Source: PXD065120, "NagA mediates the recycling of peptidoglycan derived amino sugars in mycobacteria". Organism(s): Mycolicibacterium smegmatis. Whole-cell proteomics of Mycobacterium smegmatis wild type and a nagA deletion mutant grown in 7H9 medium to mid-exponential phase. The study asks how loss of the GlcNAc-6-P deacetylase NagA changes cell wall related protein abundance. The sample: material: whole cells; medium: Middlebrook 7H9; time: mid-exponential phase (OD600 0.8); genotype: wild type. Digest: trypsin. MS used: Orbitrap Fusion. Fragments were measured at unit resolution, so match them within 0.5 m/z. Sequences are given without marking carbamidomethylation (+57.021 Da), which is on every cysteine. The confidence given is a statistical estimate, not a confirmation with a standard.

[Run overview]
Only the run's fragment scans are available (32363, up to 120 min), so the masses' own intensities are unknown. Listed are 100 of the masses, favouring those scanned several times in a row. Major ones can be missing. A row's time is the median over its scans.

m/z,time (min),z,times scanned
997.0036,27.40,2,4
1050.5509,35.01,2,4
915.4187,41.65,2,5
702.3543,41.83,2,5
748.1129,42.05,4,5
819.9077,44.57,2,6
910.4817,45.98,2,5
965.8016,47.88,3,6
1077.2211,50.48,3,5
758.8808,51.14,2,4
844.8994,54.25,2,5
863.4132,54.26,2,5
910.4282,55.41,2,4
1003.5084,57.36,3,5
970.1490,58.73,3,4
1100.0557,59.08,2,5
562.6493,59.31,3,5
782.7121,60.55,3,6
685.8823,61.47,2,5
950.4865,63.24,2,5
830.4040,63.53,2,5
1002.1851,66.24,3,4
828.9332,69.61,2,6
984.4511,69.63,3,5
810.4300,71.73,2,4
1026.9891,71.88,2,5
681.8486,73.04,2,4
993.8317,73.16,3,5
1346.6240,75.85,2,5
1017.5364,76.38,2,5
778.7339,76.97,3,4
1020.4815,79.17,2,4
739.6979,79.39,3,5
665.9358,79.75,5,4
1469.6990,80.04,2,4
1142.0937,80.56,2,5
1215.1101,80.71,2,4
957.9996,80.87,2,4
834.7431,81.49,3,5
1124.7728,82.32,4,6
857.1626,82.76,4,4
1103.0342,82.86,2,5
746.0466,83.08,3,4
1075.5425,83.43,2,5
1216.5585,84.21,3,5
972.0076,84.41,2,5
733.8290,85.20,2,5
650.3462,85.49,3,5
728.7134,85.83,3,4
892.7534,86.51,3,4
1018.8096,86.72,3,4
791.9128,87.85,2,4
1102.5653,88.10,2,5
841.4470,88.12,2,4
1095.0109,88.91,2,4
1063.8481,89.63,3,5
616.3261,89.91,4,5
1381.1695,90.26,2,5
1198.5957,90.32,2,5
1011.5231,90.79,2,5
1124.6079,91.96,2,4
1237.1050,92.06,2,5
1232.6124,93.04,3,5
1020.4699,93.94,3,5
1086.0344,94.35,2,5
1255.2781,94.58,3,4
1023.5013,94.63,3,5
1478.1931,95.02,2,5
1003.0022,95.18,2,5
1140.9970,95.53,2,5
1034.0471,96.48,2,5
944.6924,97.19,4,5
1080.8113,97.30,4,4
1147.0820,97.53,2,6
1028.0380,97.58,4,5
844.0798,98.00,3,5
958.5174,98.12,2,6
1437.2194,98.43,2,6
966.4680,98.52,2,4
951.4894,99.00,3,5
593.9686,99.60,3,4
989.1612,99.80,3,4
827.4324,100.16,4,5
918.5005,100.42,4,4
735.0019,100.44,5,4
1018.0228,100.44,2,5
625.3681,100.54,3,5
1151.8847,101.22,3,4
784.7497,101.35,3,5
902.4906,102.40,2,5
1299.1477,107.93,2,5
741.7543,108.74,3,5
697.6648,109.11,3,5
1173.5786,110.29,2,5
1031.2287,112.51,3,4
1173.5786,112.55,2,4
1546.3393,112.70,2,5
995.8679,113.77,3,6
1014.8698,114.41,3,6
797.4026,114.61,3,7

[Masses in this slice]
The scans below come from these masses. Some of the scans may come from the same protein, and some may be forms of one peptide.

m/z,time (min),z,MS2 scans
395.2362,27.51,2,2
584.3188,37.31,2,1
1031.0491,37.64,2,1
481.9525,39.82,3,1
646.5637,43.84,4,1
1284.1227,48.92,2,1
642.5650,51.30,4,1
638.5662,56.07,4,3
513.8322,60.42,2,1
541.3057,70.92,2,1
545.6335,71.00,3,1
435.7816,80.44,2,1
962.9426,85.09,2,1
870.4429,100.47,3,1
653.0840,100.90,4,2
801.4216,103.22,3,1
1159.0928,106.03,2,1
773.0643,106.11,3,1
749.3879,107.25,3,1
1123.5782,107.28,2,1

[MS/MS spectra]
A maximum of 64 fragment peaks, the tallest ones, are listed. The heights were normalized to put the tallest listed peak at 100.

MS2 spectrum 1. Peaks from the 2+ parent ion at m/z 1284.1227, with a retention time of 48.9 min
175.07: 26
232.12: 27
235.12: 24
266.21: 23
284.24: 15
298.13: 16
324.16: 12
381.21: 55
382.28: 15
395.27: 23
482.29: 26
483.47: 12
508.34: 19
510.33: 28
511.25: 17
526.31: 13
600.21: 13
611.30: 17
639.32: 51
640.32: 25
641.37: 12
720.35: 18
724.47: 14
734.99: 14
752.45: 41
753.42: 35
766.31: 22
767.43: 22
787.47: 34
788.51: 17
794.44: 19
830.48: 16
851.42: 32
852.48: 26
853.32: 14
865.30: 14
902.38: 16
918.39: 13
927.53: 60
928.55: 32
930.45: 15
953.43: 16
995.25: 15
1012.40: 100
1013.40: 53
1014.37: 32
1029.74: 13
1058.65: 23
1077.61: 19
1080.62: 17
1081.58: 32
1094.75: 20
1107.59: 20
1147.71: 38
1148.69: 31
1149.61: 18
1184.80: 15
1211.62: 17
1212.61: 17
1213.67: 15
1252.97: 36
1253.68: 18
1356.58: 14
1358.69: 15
Leading candidate: LMAGHELVTEGFAPGQVGSSAM(ox)PHK
ID confidence: probable, 90%
Source protein: Adenylosuccinate lyase (purB, A0R4I6)
Peak annotations: 381.21: y3, 639.32: b6, 752.45: b7, 1081.58: b10, 851.42: b8, 510.33: b5, 482.29: a5, 640.32: b6 13C, 266.21: y2-H2O, 611.30: a6, 1211.62: y12, 830.48: y8, 298.13: b3-H2O, 284.24: y2, 382.28: y3 13C, 724.47: a7, 1356.58: b13, 1029.74: y20++

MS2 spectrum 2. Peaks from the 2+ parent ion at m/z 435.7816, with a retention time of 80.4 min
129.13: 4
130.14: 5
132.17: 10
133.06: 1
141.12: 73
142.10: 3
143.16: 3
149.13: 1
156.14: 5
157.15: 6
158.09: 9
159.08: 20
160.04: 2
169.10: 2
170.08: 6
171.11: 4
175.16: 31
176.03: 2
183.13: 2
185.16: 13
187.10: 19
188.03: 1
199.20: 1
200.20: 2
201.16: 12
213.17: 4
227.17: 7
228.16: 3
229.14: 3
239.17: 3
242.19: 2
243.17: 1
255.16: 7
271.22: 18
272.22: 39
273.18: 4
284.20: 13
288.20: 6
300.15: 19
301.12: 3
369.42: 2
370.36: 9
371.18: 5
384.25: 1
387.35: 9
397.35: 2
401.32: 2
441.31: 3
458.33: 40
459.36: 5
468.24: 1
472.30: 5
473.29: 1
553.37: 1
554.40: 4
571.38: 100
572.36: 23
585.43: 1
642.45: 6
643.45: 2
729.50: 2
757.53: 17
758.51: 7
Leading candidate: LWLAVLR
ID confidence: confident, 99%
Source protein: Adenylosuccinate lyase (purB, A0R4I6)
Peak annotations: 571.38: y5, 458.33: y4, 272.22: a2, 175.16: y1, 572.36: y5 13C, 159.08: immonium W, 300.15: b2, 271.22: y2-NH3, 757.53: y6, 387.35: y3, 158.09: y1-NH3, 758.51: y6 13C, 157.15: y1-H2O, 288.20: y2, 459.36: y4 13C, 554.40: y5-NH3, 441.31: y4-NH3

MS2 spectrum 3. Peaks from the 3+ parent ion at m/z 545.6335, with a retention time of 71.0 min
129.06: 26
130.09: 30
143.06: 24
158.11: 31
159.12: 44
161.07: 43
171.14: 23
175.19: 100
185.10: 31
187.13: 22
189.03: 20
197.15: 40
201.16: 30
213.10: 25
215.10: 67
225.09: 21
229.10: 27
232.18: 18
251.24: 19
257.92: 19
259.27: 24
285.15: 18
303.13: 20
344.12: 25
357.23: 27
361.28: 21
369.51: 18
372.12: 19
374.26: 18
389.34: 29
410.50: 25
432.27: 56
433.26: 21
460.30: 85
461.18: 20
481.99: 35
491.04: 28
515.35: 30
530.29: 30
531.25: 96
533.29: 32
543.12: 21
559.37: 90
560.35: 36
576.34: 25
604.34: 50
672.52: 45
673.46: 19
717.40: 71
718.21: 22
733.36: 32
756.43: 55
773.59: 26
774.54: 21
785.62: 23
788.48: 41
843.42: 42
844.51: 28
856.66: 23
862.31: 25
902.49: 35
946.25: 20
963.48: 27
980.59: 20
Leading candidate: RFASAAEETLVALTR
ID confidence: confident, 99%
Source protein: Adenylosuccinate lyase (purB, A0R4I6)
Peak annotations: 175.19: y1, 559.37: y5, 460.30: y4, 604.34: b6, 672.52: y6, 560.35: y5 13C, 902.49: y8, 733.36: b7, 533.29: b5, 389.34: y3, 963.48: b9, 357.23: b3-H2O, 129.06: a1, 773.59: y7, 576.34: a6, 862.31: b8, 461.18: y4 13C, 673.46: y6 13C

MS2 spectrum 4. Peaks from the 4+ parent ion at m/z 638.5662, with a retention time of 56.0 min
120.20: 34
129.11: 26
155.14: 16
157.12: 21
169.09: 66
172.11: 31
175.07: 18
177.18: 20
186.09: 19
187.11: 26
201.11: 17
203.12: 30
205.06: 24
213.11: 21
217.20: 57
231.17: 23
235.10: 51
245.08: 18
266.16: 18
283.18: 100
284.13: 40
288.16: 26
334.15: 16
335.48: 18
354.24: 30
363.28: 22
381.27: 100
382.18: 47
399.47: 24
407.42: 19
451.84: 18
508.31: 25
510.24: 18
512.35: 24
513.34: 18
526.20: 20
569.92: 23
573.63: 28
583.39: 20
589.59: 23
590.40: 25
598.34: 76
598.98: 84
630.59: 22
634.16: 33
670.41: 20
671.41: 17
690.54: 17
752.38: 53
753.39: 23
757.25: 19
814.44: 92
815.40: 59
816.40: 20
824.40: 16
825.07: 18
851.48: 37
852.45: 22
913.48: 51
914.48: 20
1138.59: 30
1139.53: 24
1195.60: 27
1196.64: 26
Against scan 1, this peptide measures about 16.00 Da lighter. Shared peaks include scan 1's b5, b7, b8 and y3. Shifted by that mass: scan 1's y8 to 814.44, y12 to 1195.60.
Leading candidate: LMAGHELVTEGFAPGQVGSSAMPHK
ID confidence: confident, 99%
Source protein: Adenylosuccinate lyase (purB, A0R4I6)
Peak annotations: 381.27: y3, 814.44: y8, 598.34: y12++, 815.40: y8 13C, 217.20: a2, 752.38: b7, 913.48: y9, 851.48: b8, 120.20: immonium F, 1138.59: b11, 1195.60: y12, 288.16: a3, 129.11: y1-H2O, 1196.64: y12 13C, 512.35: y4, 1139.53: b11 13C, 399.47: y12+++, 569.92: b11++, 753.39: b7 13C, 363.28: y3-H2O, 852.45: b8 13C, 914.48: y9 13C, 583.39: y5, 670.41: y6, 757.25: y7, 266.16: y2-H2O, 245.08: b2, 510.24: b5

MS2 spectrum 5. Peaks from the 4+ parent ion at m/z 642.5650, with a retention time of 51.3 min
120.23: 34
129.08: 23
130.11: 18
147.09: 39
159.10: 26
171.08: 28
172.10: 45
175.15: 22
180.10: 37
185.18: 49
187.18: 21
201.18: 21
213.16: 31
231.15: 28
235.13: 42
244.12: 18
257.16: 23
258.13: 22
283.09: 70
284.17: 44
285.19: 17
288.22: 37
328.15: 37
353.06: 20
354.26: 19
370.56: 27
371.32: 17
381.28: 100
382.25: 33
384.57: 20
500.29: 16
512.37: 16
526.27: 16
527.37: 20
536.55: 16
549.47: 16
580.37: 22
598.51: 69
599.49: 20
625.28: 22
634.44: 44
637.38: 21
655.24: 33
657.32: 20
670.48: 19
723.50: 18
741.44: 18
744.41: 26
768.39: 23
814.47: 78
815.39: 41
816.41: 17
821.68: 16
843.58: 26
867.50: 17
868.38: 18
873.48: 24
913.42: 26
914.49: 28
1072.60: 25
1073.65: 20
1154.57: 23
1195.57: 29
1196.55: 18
Against scan 4, the neutral mass is about 16.00 Da heavier. The peaks in common include that scan's y3, y4, y8, y9, y12 and y12++. Shifted by that mass: that scan's b5 to 526.27, b7 to 768.39, b8 to 867.50, b11 to 1154.57.
Leading candidate: LM(ox)AGHELVTEGFAPGQVGSSAMPHK
ID confidence: confident, 99%
Source protein: Adenylosuccinate lyase (purB, A0R4I6)
Peak annotations: 381.28: y3, 814.47: y8, 598.51: y12++, 284.17: y2, 815.39: y8 13C, 147.09: y1, 328.15: b6++, 120.23: immonium F, 382.25: y3 13C, 655.24: b6, 1195.57: y12, 913.42: y9, 129.08: y1-H2O, 1154.57: b11, 768.39: b7, 868.38: b17-H2O++, 1196.55: y12 13C, 867.50: b8, 549.47: b10++, 512.37: y4, 526.27: b5

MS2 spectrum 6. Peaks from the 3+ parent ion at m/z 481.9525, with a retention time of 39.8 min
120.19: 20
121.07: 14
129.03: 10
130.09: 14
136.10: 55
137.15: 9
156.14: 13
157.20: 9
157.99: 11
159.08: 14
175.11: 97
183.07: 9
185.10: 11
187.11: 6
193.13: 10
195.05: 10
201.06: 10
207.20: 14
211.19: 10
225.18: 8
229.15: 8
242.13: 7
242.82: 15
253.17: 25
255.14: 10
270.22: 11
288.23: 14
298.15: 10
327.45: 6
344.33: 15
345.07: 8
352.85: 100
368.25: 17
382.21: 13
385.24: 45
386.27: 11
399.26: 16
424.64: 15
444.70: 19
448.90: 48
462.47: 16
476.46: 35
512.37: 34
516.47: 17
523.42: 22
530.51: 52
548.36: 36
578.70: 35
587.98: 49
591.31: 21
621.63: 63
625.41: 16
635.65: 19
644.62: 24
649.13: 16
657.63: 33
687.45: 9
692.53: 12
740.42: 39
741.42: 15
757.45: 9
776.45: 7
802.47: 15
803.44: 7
Leading candidate: LRELIDRYPLR
ID confidence: confident, 99%
Source protein: Adenylosuccinate lyase (purB, A0R4I6)
Peak annotations: 352.85: y5++, 175.11: y1, 136.10: immonium Y, 530.51: b8++, 587.98: y9++, 448.90: b7++, 385.24: y3, 740.42: b6, 548.36: y4, 578.70: b9++, 512.37: b4, 253.17: b2-NH3, 523.42: y8++, 635.65: b10++, 368.25: y3-NH3, 625.41: b5, 399.26: b3, 741.42: b6 13C, 288.23: y2, 382.21: b3-NH3, 386.27: y3 13C, 270.22: b2, 193.13: y3++, 242.13: a2

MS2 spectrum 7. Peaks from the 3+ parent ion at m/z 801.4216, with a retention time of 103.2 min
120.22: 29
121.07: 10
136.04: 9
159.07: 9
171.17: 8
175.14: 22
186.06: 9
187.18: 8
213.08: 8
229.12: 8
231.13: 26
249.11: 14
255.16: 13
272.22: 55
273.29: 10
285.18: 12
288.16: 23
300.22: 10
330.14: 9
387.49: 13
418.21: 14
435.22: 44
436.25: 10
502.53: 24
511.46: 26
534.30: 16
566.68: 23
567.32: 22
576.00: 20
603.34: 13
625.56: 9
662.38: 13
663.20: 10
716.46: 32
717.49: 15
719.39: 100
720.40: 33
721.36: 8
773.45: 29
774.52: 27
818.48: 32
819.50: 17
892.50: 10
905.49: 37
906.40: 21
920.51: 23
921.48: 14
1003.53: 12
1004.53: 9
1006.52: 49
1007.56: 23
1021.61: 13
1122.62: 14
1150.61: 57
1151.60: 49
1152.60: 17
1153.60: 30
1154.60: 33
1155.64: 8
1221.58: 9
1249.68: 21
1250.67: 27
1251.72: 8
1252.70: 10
Leading candidate: RVAEFLGFTEVFTSVGQVYPR
ID confidence: confident, 99%
Source protein: Adenylosuccinate lyase (purB, A0R4I6)
Peak annotations: 719.39: y6, 1150.61: b10, 272.22: y2, 1006.52: y9, 1151.60: b10 13C, 435.22: y3, 905.49: y8, 720.40: y6 13C, 818.48: y7, 716.46: b6, 1153.60: y10, 773.45: b7, 120.22: immonium F, 511.46: b9++, 920.51: b8, 1007.56: y9 13C, 175.14: y1, 1249.68: b11, 906.40: y8 13C, 576.00: b10++, 819.50: y7 13C, 534.30: y4, 717.49: b6 13C, 418.21: y3-NH3, 921.48: b8 13C, 255.16: y2-NH3, 662.38: y5, 603.34: b5, 1021.61: b9, 387.49: b7++, 1003.53: b9-H2O, 1252.70: y11, 436.25: y3 13C, 625.56: b11++, 136.04: immonium Y

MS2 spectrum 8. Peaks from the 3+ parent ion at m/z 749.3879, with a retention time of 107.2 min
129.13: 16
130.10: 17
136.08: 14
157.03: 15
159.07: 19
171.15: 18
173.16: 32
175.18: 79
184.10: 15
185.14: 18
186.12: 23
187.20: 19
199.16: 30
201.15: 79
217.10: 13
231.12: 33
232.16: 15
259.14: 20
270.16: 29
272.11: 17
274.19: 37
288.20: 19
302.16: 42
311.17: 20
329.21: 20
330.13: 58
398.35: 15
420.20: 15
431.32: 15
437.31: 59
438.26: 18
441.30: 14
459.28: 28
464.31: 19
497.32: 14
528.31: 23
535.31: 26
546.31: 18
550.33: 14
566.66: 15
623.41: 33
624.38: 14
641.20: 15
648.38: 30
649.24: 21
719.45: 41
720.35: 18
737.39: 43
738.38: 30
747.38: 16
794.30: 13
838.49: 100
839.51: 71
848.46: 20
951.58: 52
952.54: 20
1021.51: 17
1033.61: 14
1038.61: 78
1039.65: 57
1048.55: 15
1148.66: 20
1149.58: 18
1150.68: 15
Leading candidate: VAEFLGFTEVFTSVGQVYPR
ID confidence: possible, 60%
Source protein: Adenylosuccinate lyase (purB, A0R4I6), if the peptide is right
Peak annotations: 175.18: y1, 1038.61: y18++, 719.45: y6, 720.35: y6 13C, 171.15: b2, 272.11: y2 or a3, 157.03: y1-H2O, 136.08: immonium Y

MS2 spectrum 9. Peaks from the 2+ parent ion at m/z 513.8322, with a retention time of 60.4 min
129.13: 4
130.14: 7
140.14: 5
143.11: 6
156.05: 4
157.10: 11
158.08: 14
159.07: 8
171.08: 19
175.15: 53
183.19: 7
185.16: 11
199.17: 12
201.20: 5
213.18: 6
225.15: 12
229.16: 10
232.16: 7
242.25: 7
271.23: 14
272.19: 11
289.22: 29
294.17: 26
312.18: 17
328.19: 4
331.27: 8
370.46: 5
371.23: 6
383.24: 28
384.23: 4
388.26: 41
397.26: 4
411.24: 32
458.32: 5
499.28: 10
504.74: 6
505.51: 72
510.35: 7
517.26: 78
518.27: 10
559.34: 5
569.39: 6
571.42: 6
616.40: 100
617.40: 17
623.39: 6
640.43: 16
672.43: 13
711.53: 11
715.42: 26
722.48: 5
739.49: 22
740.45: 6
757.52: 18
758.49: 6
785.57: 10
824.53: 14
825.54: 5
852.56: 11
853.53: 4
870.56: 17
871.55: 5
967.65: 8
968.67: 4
Compared with scan 2, this peptide measures about 156.10 Da heavier. The peaks in common include scan 2's y1, y4, y5 and y6.
Leading candidate: RLWLAVLR
ID confidence: confident, 99%
Source protein: Adenylosuccinate lyase (purB, A0R4I6)
Peak annotations: 175.15: y1, 739.49: b6, 757.52: y6, 870.56: y7, 640.43: b5, 824.53: a7, 271.23: y2-NH3, 158.08: y1-NH3, 157.10: y1-H2O, 711.53: a6, 852.56: b7, 159.07: immonium W, 242.25: a2, 571.42: y5, 569.39: b4, 758.49: y6 13C, 623.39: b5-NH3, 458.32: y4, 722.48: b6-NH3, 871.55: y7 13C, 129.13: a1

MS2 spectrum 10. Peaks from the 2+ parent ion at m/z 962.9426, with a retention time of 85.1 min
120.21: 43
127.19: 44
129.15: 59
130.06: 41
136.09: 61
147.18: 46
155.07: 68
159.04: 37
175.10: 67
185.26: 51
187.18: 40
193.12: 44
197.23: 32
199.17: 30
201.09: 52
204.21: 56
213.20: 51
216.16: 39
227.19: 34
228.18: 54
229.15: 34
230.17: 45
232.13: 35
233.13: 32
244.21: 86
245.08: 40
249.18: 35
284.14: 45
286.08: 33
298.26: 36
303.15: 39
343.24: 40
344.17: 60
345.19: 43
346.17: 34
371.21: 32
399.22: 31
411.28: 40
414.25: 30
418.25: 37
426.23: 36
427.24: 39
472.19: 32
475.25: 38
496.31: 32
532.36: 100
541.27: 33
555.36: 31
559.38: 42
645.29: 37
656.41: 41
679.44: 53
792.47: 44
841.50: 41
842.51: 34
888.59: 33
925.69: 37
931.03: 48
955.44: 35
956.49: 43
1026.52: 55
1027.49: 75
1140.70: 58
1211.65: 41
Leading candidate: GPMGTAQDM(ox)LDLFGGDVGK
ID confidence: confident, 98%
Source protein: Adenylosuccinate lyase (purB, A0R4I6)
Peak annotations: 532.36: y6, 155.07: b2, 129.15: y1-H2O, 204.21: y2, 679.44: y7, 147.18: y1, 127.19: a2, 792.47: y8, 120.21: immonium F, 343.24: b4, 303.15: y3, 475.25: y5, 418.25: y4, 426.23: b5-H2O, 286.08: b3

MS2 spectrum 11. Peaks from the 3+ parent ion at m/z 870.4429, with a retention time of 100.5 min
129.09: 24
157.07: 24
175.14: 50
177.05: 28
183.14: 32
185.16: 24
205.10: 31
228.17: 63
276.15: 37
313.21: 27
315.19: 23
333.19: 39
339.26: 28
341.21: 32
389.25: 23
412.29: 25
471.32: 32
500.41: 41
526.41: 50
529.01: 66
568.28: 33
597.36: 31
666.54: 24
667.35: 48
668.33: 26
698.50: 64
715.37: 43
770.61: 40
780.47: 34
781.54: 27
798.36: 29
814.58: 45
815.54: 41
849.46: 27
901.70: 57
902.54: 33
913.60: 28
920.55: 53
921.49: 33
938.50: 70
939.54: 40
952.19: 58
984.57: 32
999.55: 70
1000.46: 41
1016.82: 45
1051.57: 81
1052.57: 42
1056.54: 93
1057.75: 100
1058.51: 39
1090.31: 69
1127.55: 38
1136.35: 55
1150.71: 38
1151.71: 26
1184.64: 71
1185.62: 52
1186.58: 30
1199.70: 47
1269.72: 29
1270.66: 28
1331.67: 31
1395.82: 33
Leading candidate: SLDHDVLSALVQFGAGPSSMAHTIR
ID confidence: confident, 99%
Source protein: Adenylosuccinate lyase (purB, A0R4I6)
Peak annotations: 1056.54: y10, 1051.57: b10, 1184.64: y12, 999.55: y9, 938.50: b9, 529.01: y10++, 1185.62: y12 13C, 175.14: y1, 526.41: y4, 667.35: b6, 1052.57: b10 13C, 500.41: y9++, 1000.46: y9 13C, 939.54: b9 13C, 1127.55: y11, 1150.71: b11, 780.47: b7, 568.28: b5, 183.14: b2-H2O, 1331.67: y13, 597.36: y5, 798.36: y7-NH3 or y23-NH3+++, 849.46: b8-H2O, 1151.71: b11 13C, 668.33: b6 13C, 157.07: y1-H2O, 666.54: y13++, 389.25: y3

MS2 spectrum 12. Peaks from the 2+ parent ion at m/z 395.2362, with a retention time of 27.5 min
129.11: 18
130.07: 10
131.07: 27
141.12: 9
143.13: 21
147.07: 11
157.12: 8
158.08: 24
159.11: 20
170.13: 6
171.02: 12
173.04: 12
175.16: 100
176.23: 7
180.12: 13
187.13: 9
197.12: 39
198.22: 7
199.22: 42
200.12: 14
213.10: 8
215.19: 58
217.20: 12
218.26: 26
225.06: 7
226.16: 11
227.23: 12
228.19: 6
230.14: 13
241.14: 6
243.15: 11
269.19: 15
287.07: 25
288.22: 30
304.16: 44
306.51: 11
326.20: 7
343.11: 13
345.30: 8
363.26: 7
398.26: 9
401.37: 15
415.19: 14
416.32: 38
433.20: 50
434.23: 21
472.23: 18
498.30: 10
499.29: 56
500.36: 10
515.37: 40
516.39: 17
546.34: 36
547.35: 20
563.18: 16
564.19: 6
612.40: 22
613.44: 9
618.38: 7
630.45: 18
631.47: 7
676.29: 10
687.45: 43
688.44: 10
Leading candidate: ILM(ox)AAVR
ID confidence: confident, 99%
Source protein: Adenylosuccinate lyase (purB, A0R4I6)
Peak annotations: 175.16: y1, 199.22: a2, 416.32: y4, 563.18: y5, 227.23: b2, 498.30: b5-H2O, 676.29: y6, 157.12: y1-H2O, 345.30: y3, 564.19: y5 13C

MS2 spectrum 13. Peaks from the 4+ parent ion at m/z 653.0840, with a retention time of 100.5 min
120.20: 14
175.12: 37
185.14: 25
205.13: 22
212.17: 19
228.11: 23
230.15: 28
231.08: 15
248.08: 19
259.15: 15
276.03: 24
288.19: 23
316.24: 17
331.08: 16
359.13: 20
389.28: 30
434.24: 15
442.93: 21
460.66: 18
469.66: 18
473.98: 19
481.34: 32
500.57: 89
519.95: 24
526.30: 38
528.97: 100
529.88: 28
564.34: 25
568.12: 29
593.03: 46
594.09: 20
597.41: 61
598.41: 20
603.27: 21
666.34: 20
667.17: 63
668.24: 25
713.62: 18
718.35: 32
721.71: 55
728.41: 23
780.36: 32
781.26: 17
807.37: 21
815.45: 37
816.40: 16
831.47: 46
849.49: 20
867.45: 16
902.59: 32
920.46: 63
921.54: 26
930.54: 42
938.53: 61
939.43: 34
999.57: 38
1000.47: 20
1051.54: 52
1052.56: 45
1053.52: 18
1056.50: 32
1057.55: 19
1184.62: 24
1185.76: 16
Same neutral mass as scan 11, in a different charge state and at about the same time. Recurring here: that scan's y3, y4, y5, y9, y10, y10++, y12 and y13++.
Leading candidate: SLDHDVLSALVQFGAGPSSMAHTIR
ID confidence: confident, 99%
Source protein: Adenylosuccinate lyase (purB, A0R4I6)
Peak annotations: 528.97: y10++, 920.46: b9-H2O, 667.17: b6, 597.41: y5, 938.53: b9, 1051.54: b10, 593.03: y12++, 526.30: y4, 999.57: y9, 815.45: y7, 175.12: y1, 939.43: b9 13C, 780.36: b7, 902.59: y8, 1056.50: y10, 389.28: y3, 568.12: b5, 921.54: b9-H2O 13C, 564.34: y11++, 668.24: b6 13C, 1184.62: y12, 288.19: y2, 728.41: y6, 849.49: b8-H2O, 666.34: y13++, 598.41: y5 13C, 1000.47: y9 13C, 1057.55: y10 13C, 469.66: b9++, 713.62: b13++, 316.24: b3, 781.26: b7 13C, 867.45: b8, 1185.76: y12 13C, 816.40: y7 13C, 434.24: b8++, 120.20: immonium F

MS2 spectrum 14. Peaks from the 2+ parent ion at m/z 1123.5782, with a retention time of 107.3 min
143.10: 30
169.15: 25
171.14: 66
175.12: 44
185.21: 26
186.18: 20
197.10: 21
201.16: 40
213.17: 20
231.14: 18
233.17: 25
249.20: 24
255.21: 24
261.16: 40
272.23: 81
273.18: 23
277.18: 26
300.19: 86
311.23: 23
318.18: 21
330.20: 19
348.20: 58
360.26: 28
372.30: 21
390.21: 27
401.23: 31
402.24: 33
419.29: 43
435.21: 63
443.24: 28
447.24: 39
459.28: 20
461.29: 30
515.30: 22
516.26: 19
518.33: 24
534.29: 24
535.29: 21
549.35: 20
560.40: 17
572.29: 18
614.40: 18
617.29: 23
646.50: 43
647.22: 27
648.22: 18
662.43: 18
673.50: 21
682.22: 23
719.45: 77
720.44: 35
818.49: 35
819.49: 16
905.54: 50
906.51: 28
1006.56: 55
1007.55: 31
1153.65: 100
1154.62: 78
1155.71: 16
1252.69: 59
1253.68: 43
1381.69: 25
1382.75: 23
Against scan 7, the neutral mass is about 156.10 Da lighter. The peaks in common include that scan's y4, y5, y6, y7, y8, y9, y10 and y11. Shifted by that mass: scan 7's b5 to 447.24 (b4 here), b6 to 560.40 (b5 here), b7 to 617.29 (b6 here).
Leading candidate: VAEFLGFTEVFTSVGQVYPR
ID confidence: confident, 99%
Source protein: Adenylosuccinate lyase (purB, A0R4I6)
Peak annotations: 1153.65: y10, 300.19: b3, 272.23: y2 or a3, 1154.62: y10 13C, 719.45: y6, 171.14: b2, 435.21: y3, 1252.69: y11, 1006.56: y9, 905.54: y8, 175.12: y1, 419.29: a4, 1253.68: y11 13C, 447.24: b4, 720.44: y6 13C, 818.49: y7, 1007.55: y9 13C, 143.10: a2, 906.51: y8 13C, 1381.69: y12, 255.21: y2-NH3, 534.29: y4, 1382.75: y12 13C, 617.29: b6, 662.43: y5, 560.40: b5, 819.49: y7 13C

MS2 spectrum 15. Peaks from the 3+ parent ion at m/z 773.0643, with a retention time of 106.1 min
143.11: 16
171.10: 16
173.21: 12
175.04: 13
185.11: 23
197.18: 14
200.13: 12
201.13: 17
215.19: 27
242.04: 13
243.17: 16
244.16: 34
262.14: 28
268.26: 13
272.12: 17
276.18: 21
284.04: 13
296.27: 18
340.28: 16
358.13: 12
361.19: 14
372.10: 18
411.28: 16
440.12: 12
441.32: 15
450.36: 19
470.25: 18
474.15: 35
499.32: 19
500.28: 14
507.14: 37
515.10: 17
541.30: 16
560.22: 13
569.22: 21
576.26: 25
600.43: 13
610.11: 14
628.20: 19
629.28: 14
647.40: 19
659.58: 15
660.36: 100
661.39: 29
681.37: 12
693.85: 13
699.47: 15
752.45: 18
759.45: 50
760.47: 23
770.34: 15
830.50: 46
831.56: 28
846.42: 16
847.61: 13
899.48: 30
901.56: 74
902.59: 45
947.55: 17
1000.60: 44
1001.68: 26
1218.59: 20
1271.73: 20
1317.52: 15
Leading candidate: QAFTGAAGDQVDGVVAAVGELVSR
ID confidence: confident, 98%
Source protein: Adenylosuccinate lyase (purB, A0R4I6)
Peak annotations: 660.36: y6, 901.56: y9, 759.45: y7, 830.50: y8, 902.59: y9 13C, 1000.60: y10, 474.15: y4 or b10++, 661.39: y6 13C, 831.56: y8 13C, 262.14: y2, 1001.68: y10 13C, 576.26: b6, 760.47: y7 13C, 1218.59: b13, 1271.73: y13, 647.40: b7, 947.55: b10, 659.58: b14++, 1317.52: b14, 610.11: b13++, 361.19: y3, 175.04: y1, 200.13: b2

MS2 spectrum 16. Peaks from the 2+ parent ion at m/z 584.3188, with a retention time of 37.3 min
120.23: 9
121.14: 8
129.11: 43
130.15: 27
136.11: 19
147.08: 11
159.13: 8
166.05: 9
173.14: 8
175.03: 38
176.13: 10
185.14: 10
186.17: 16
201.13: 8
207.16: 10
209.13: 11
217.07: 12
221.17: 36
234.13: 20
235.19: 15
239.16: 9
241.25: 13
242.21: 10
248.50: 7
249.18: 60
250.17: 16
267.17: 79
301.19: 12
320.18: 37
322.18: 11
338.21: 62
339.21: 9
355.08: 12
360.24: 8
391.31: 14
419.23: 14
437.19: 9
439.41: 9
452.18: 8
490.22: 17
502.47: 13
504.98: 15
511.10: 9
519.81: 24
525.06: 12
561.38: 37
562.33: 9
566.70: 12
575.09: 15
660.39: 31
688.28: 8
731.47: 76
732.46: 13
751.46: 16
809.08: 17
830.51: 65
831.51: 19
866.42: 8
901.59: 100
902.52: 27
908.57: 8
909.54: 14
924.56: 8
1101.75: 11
Leading candidate: EHAVAVALAMR
ID confidence: confident, 99%
Source protein: Adenylosuccinate lyase (purB, A0R4I6)
Peak annotations: 901.59: y9, 267.17: b2, 731.47: y7, 830.51: y8, 338.21: b3, 249.18: b2-H2O, 175.03: y1, 320.18: b3-H2O, 561.38: y5, 660.39: y6, 902.52: y9 13C, 519.81: y10++, 831.51: y8 13C, 490.22: y4, 419.23: b4-H2O, 732.46: y7 13C, 239.16: a2, 437.19: b4, 562.33: y5 13C, 360.24: y3-NH3

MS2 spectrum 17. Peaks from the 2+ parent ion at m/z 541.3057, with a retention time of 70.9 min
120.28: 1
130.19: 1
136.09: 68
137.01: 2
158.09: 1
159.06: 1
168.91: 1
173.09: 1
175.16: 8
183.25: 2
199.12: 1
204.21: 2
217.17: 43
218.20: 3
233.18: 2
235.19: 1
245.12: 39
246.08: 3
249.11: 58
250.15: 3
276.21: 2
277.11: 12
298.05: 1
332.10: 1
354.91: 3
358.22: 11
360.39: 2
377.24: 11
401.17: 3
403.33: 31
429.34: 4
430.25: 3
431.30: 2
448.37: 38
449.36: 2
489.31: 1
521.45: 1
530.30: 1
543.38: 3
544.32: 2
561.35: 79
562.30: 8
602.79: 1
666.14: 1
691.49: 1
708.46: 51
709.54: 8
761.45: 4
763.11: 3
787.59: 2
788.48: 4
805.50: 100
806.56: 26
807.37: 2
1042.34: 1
Leading candidate: YLPFLATTR
ID confidence: confident, 99%
Source protein: Adenylosuccinate lyase (purB, A0R4I6)
Peak annotations: 805.50: y7, 561.35: y5, 249.11: a2, 708.46: y6, 448.37: y4, 403.33: y7++, 277.11: b2, 377.24: y3, 709.54: y6 13C, 175.16: y1, 562.30: y5 13C, 543.38: y5-H2O, 354.91: y6++, 276.21: y2, 787.59: y7-H2O, 449.36: y4 13C

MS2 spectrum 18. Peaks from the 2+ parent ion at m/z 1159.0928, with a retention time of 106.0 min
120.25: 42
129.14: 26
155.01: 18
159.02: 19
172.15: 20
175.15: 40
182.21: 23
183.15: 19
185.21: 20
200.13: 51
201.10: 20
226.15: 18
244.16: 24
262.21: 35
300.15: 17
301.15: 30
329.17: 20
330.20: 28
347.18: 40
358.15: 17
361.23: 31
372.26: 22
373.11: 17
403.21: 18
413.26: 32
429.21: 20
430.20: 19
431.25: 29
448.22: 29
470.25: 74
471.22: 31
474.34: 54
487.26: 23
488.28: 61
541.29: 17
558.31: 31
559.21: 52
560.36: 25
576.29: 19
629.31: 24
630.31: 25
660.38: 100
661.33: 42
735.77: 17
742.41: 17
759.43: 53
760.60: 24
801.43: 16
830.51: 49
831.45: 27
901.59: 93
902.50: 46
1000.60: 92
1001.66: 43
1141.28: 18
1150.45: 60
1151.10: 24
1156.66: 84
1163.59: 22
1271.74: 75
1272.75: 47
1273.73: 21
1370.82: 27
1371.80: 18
Same neutral mass as scan 15, at another charge and at about the same time. The peaks in common include scan 15's y2, y3, y6, y7, y8, y9, y10 and y13.
Leading candidate: QAFTGAAGDQVDGVVAAVGELVSR
ID confidence: confident, 99%
Source protein: Adenylosuccinate lyase (purB, A0R4I6)
Peak annotations: 660.38: y6, 901.59: y9, 1000.60: y10, 1156.66: y12, 1271.74: y13, 488.28: b5-NH3, 1150.45: p-H2O++, 474.34: y4, 759.43: y7, 559.21: b6-NH3, 200.13: b2, 830.51: y8, 1272.75: y13 13C, 902.50: y9 13C, 1001.66: y10 13C, 661.33: y6 13C, 120.25: immonium F, 347.18: b3, 175.15: y1, 262.21: y2, 361.23: y3, 558.31: b6-H2O, 448.22: b4, 431.25: b4-NH3, 330.20: b3-NH3, 1370.82: y14, 831.45: y8 13C, 630.31: b7-NH3, 560.36: b6-NH3 13C, 244.16: y2-H2O, 760.60: y7 13C, 629.31: b7-H2O, 487.26: b5-H2O, 182.21: b2-H2O, 172.15: a2, 329.17: b3-H2O, 576.29: b6, 1371.80: y14 13C, 742.41: y7-NH3, 801.43: b9-H2O

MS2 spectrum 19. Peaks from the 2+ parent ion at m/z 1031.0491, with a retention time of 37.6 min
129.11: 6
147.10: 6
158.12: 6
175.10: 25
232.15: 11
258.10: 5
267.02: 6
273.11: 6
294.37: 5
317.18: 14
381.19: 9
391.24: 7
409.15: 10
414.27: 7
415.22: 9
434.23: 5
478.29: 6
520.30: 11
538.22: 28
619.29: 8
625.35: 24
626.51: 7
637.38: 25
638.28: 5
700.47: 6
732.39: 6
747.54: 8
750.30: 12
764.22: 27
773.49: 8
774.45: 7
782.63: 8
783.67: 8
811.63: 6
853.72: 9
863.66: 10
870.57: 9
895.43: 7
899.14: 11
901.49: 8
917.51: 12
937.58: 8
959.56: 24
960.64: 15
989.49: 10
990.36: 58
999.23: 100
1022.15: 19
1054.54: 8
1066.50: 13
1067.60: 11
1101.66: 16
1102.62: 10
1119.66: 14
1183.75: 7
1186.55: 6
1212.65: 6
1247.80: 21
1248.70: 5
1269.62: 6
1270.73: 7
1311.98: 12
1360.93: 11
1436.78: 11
Leading candidate: EAAHEVIKEHAVAVALAM(ox)R
ID confidence: confident, 99%
Source protein: Adenylosuccinate lyase (purB, A0R4I6)
Peak annotations: 990.36: b9-NH3, 538.22: b5, 175.10: y1, 637.38: b6, 1022.15: p-H2O++, 750.30: b7, 917.51: y9, 520.30: b5-H2O, 989.49: b9-H2O, 409.15: b4, 870.57: b17++, 381.19: a4, 619.29: b6-H2O, 747.54: y7, 1054.54: y10, 391.24: b4-H2O, 1183.75: y11, 895.43: y16++, 158.12: y1-NH3, 732.39: b7-H2O, 638.28: b6 13C

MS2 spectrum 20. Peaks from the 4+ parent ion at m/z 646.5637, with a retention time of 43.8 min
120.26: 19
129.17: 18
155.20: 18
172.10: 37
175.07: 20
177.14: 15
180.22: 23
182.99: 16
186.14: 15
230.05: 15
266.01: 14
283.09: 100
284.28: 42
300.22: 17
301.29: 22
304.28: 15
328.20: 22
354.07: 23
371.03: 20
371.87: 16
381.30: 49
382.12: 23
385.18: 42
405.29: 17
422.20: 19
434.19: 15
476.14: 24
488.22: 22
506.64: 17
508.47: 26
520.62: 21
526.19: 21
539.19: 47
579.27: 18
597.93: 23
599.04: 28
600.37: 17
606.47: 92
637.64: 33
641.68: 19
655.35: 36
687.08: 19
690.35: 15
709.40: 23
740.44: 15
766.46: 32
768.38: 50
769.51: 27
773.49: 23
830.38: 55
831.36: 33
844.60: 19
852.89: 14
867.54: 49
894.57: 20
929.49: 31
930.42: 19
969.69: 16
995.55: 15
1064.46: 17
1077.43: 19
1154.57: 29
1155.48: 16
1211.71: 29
Against scan 5, the neutral mass is about 15.99 Da heavier. Recurring here: scan 5's b5, b6, b6++, b7, b8, b11 and y3. Moved by the same mass, divided by the ion's charge: that scan's y8 to 830.38, y9 to 929.49, y12 to 1211.71, y12++ to 606.47.
Leading candidate: LM(ox)AGHELVTEGFAPGQVGSSAM(ox)PHK
ID confidence: confident, 99%
Source protein: Adenylosuccinate lyase (purB, A0R4I6)
Peak annotations: 606.47: y12++, 830.38: y8, 768.38: b7, 381.30: y3, 867.54: b8, 385.18: b7++, 655.35: b6, 831.36: y8 13C, 929.49: y9, 1211.71: y12, 1154.57: b11, 769.51: b7 13C, 773.49: y7, 328.20: b6++, 526.19: b5, 120.26: immonium F, 930.42: y9 13C, 687.08: b13++ or y20+++, 129.17: y1-H2O, 300.22: y5++, 1155.48: b11 13C, 434.19: b8++, 304.28: a3, 740.44: a7

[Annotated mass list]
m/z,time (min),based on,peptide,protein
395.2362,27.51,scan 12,ILM(ox)AAVR,purB
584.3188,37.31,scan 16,EHAVAVALAMR,purB
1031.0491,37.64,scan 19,EAAHEVIKEHAVAVALAM(ox)R,purB
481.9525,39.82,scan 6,LRELIDRYPLR,purB
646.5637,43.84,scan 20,LM(ox)AGHELVTEGFAPGQVGSSAM(ox)PHK,purB
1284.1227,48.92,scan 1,LMAGHELVTEGFAPGQVGSSAM(ox)PHK,purB
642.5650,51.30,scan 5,LM(ox)AGHELVTEGFAPGQVGSSAMPHK,purB
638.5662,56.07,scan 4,LMAGHELVTEGFAPGQVGSSAMPHK,purB
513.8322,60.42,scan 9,RLWLAVLR,purB
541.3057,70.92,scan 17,YLPFLATTR,purB
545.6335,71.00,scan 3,RFASAAEETLVALTR,purB
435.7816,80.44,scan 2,LWLAVLR,purB
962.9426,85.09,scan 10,GPMGTAQDM(ox)LDLFGGDVGK,purB
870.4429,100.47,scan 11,SLDHDVLSALVQFGAGPSSMAHTIR,purB
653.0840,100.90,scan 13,SLDHDVLSALVQFGAGPSSMAHTIR,purB
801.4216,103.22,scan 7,RVAEFLGFTEVFTSVGQVYPR,purB
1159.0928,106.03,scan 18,QAFTGAAGDQVDGVVAAVGELVSR,purB
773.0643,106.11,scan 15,QAFTGAAGDQVDGVVAAVGELVSR,purB
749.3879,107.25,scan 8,VAEFLGFTEVFTSVGQVYPR (uncertain),"purB, if the peptide is right"
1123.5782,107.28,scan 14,VAEFLGFTEVFTSVGQVYPR,purB

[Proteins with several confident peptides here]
- Scans 1, 2, 3, 4, 5, 6, 7, 9, 10, 11, 12, 13, 14, 15, 16, 17, 18, 19 and 20: 14 peptides of Adenylosuccinate lyase (purB, A0R4I6). These scans cover residues 33-40, 161-186, 190-208, 215-285, 366-381, 387-405 and 438-461 of its 474 residues. Scan 8 may belong here too.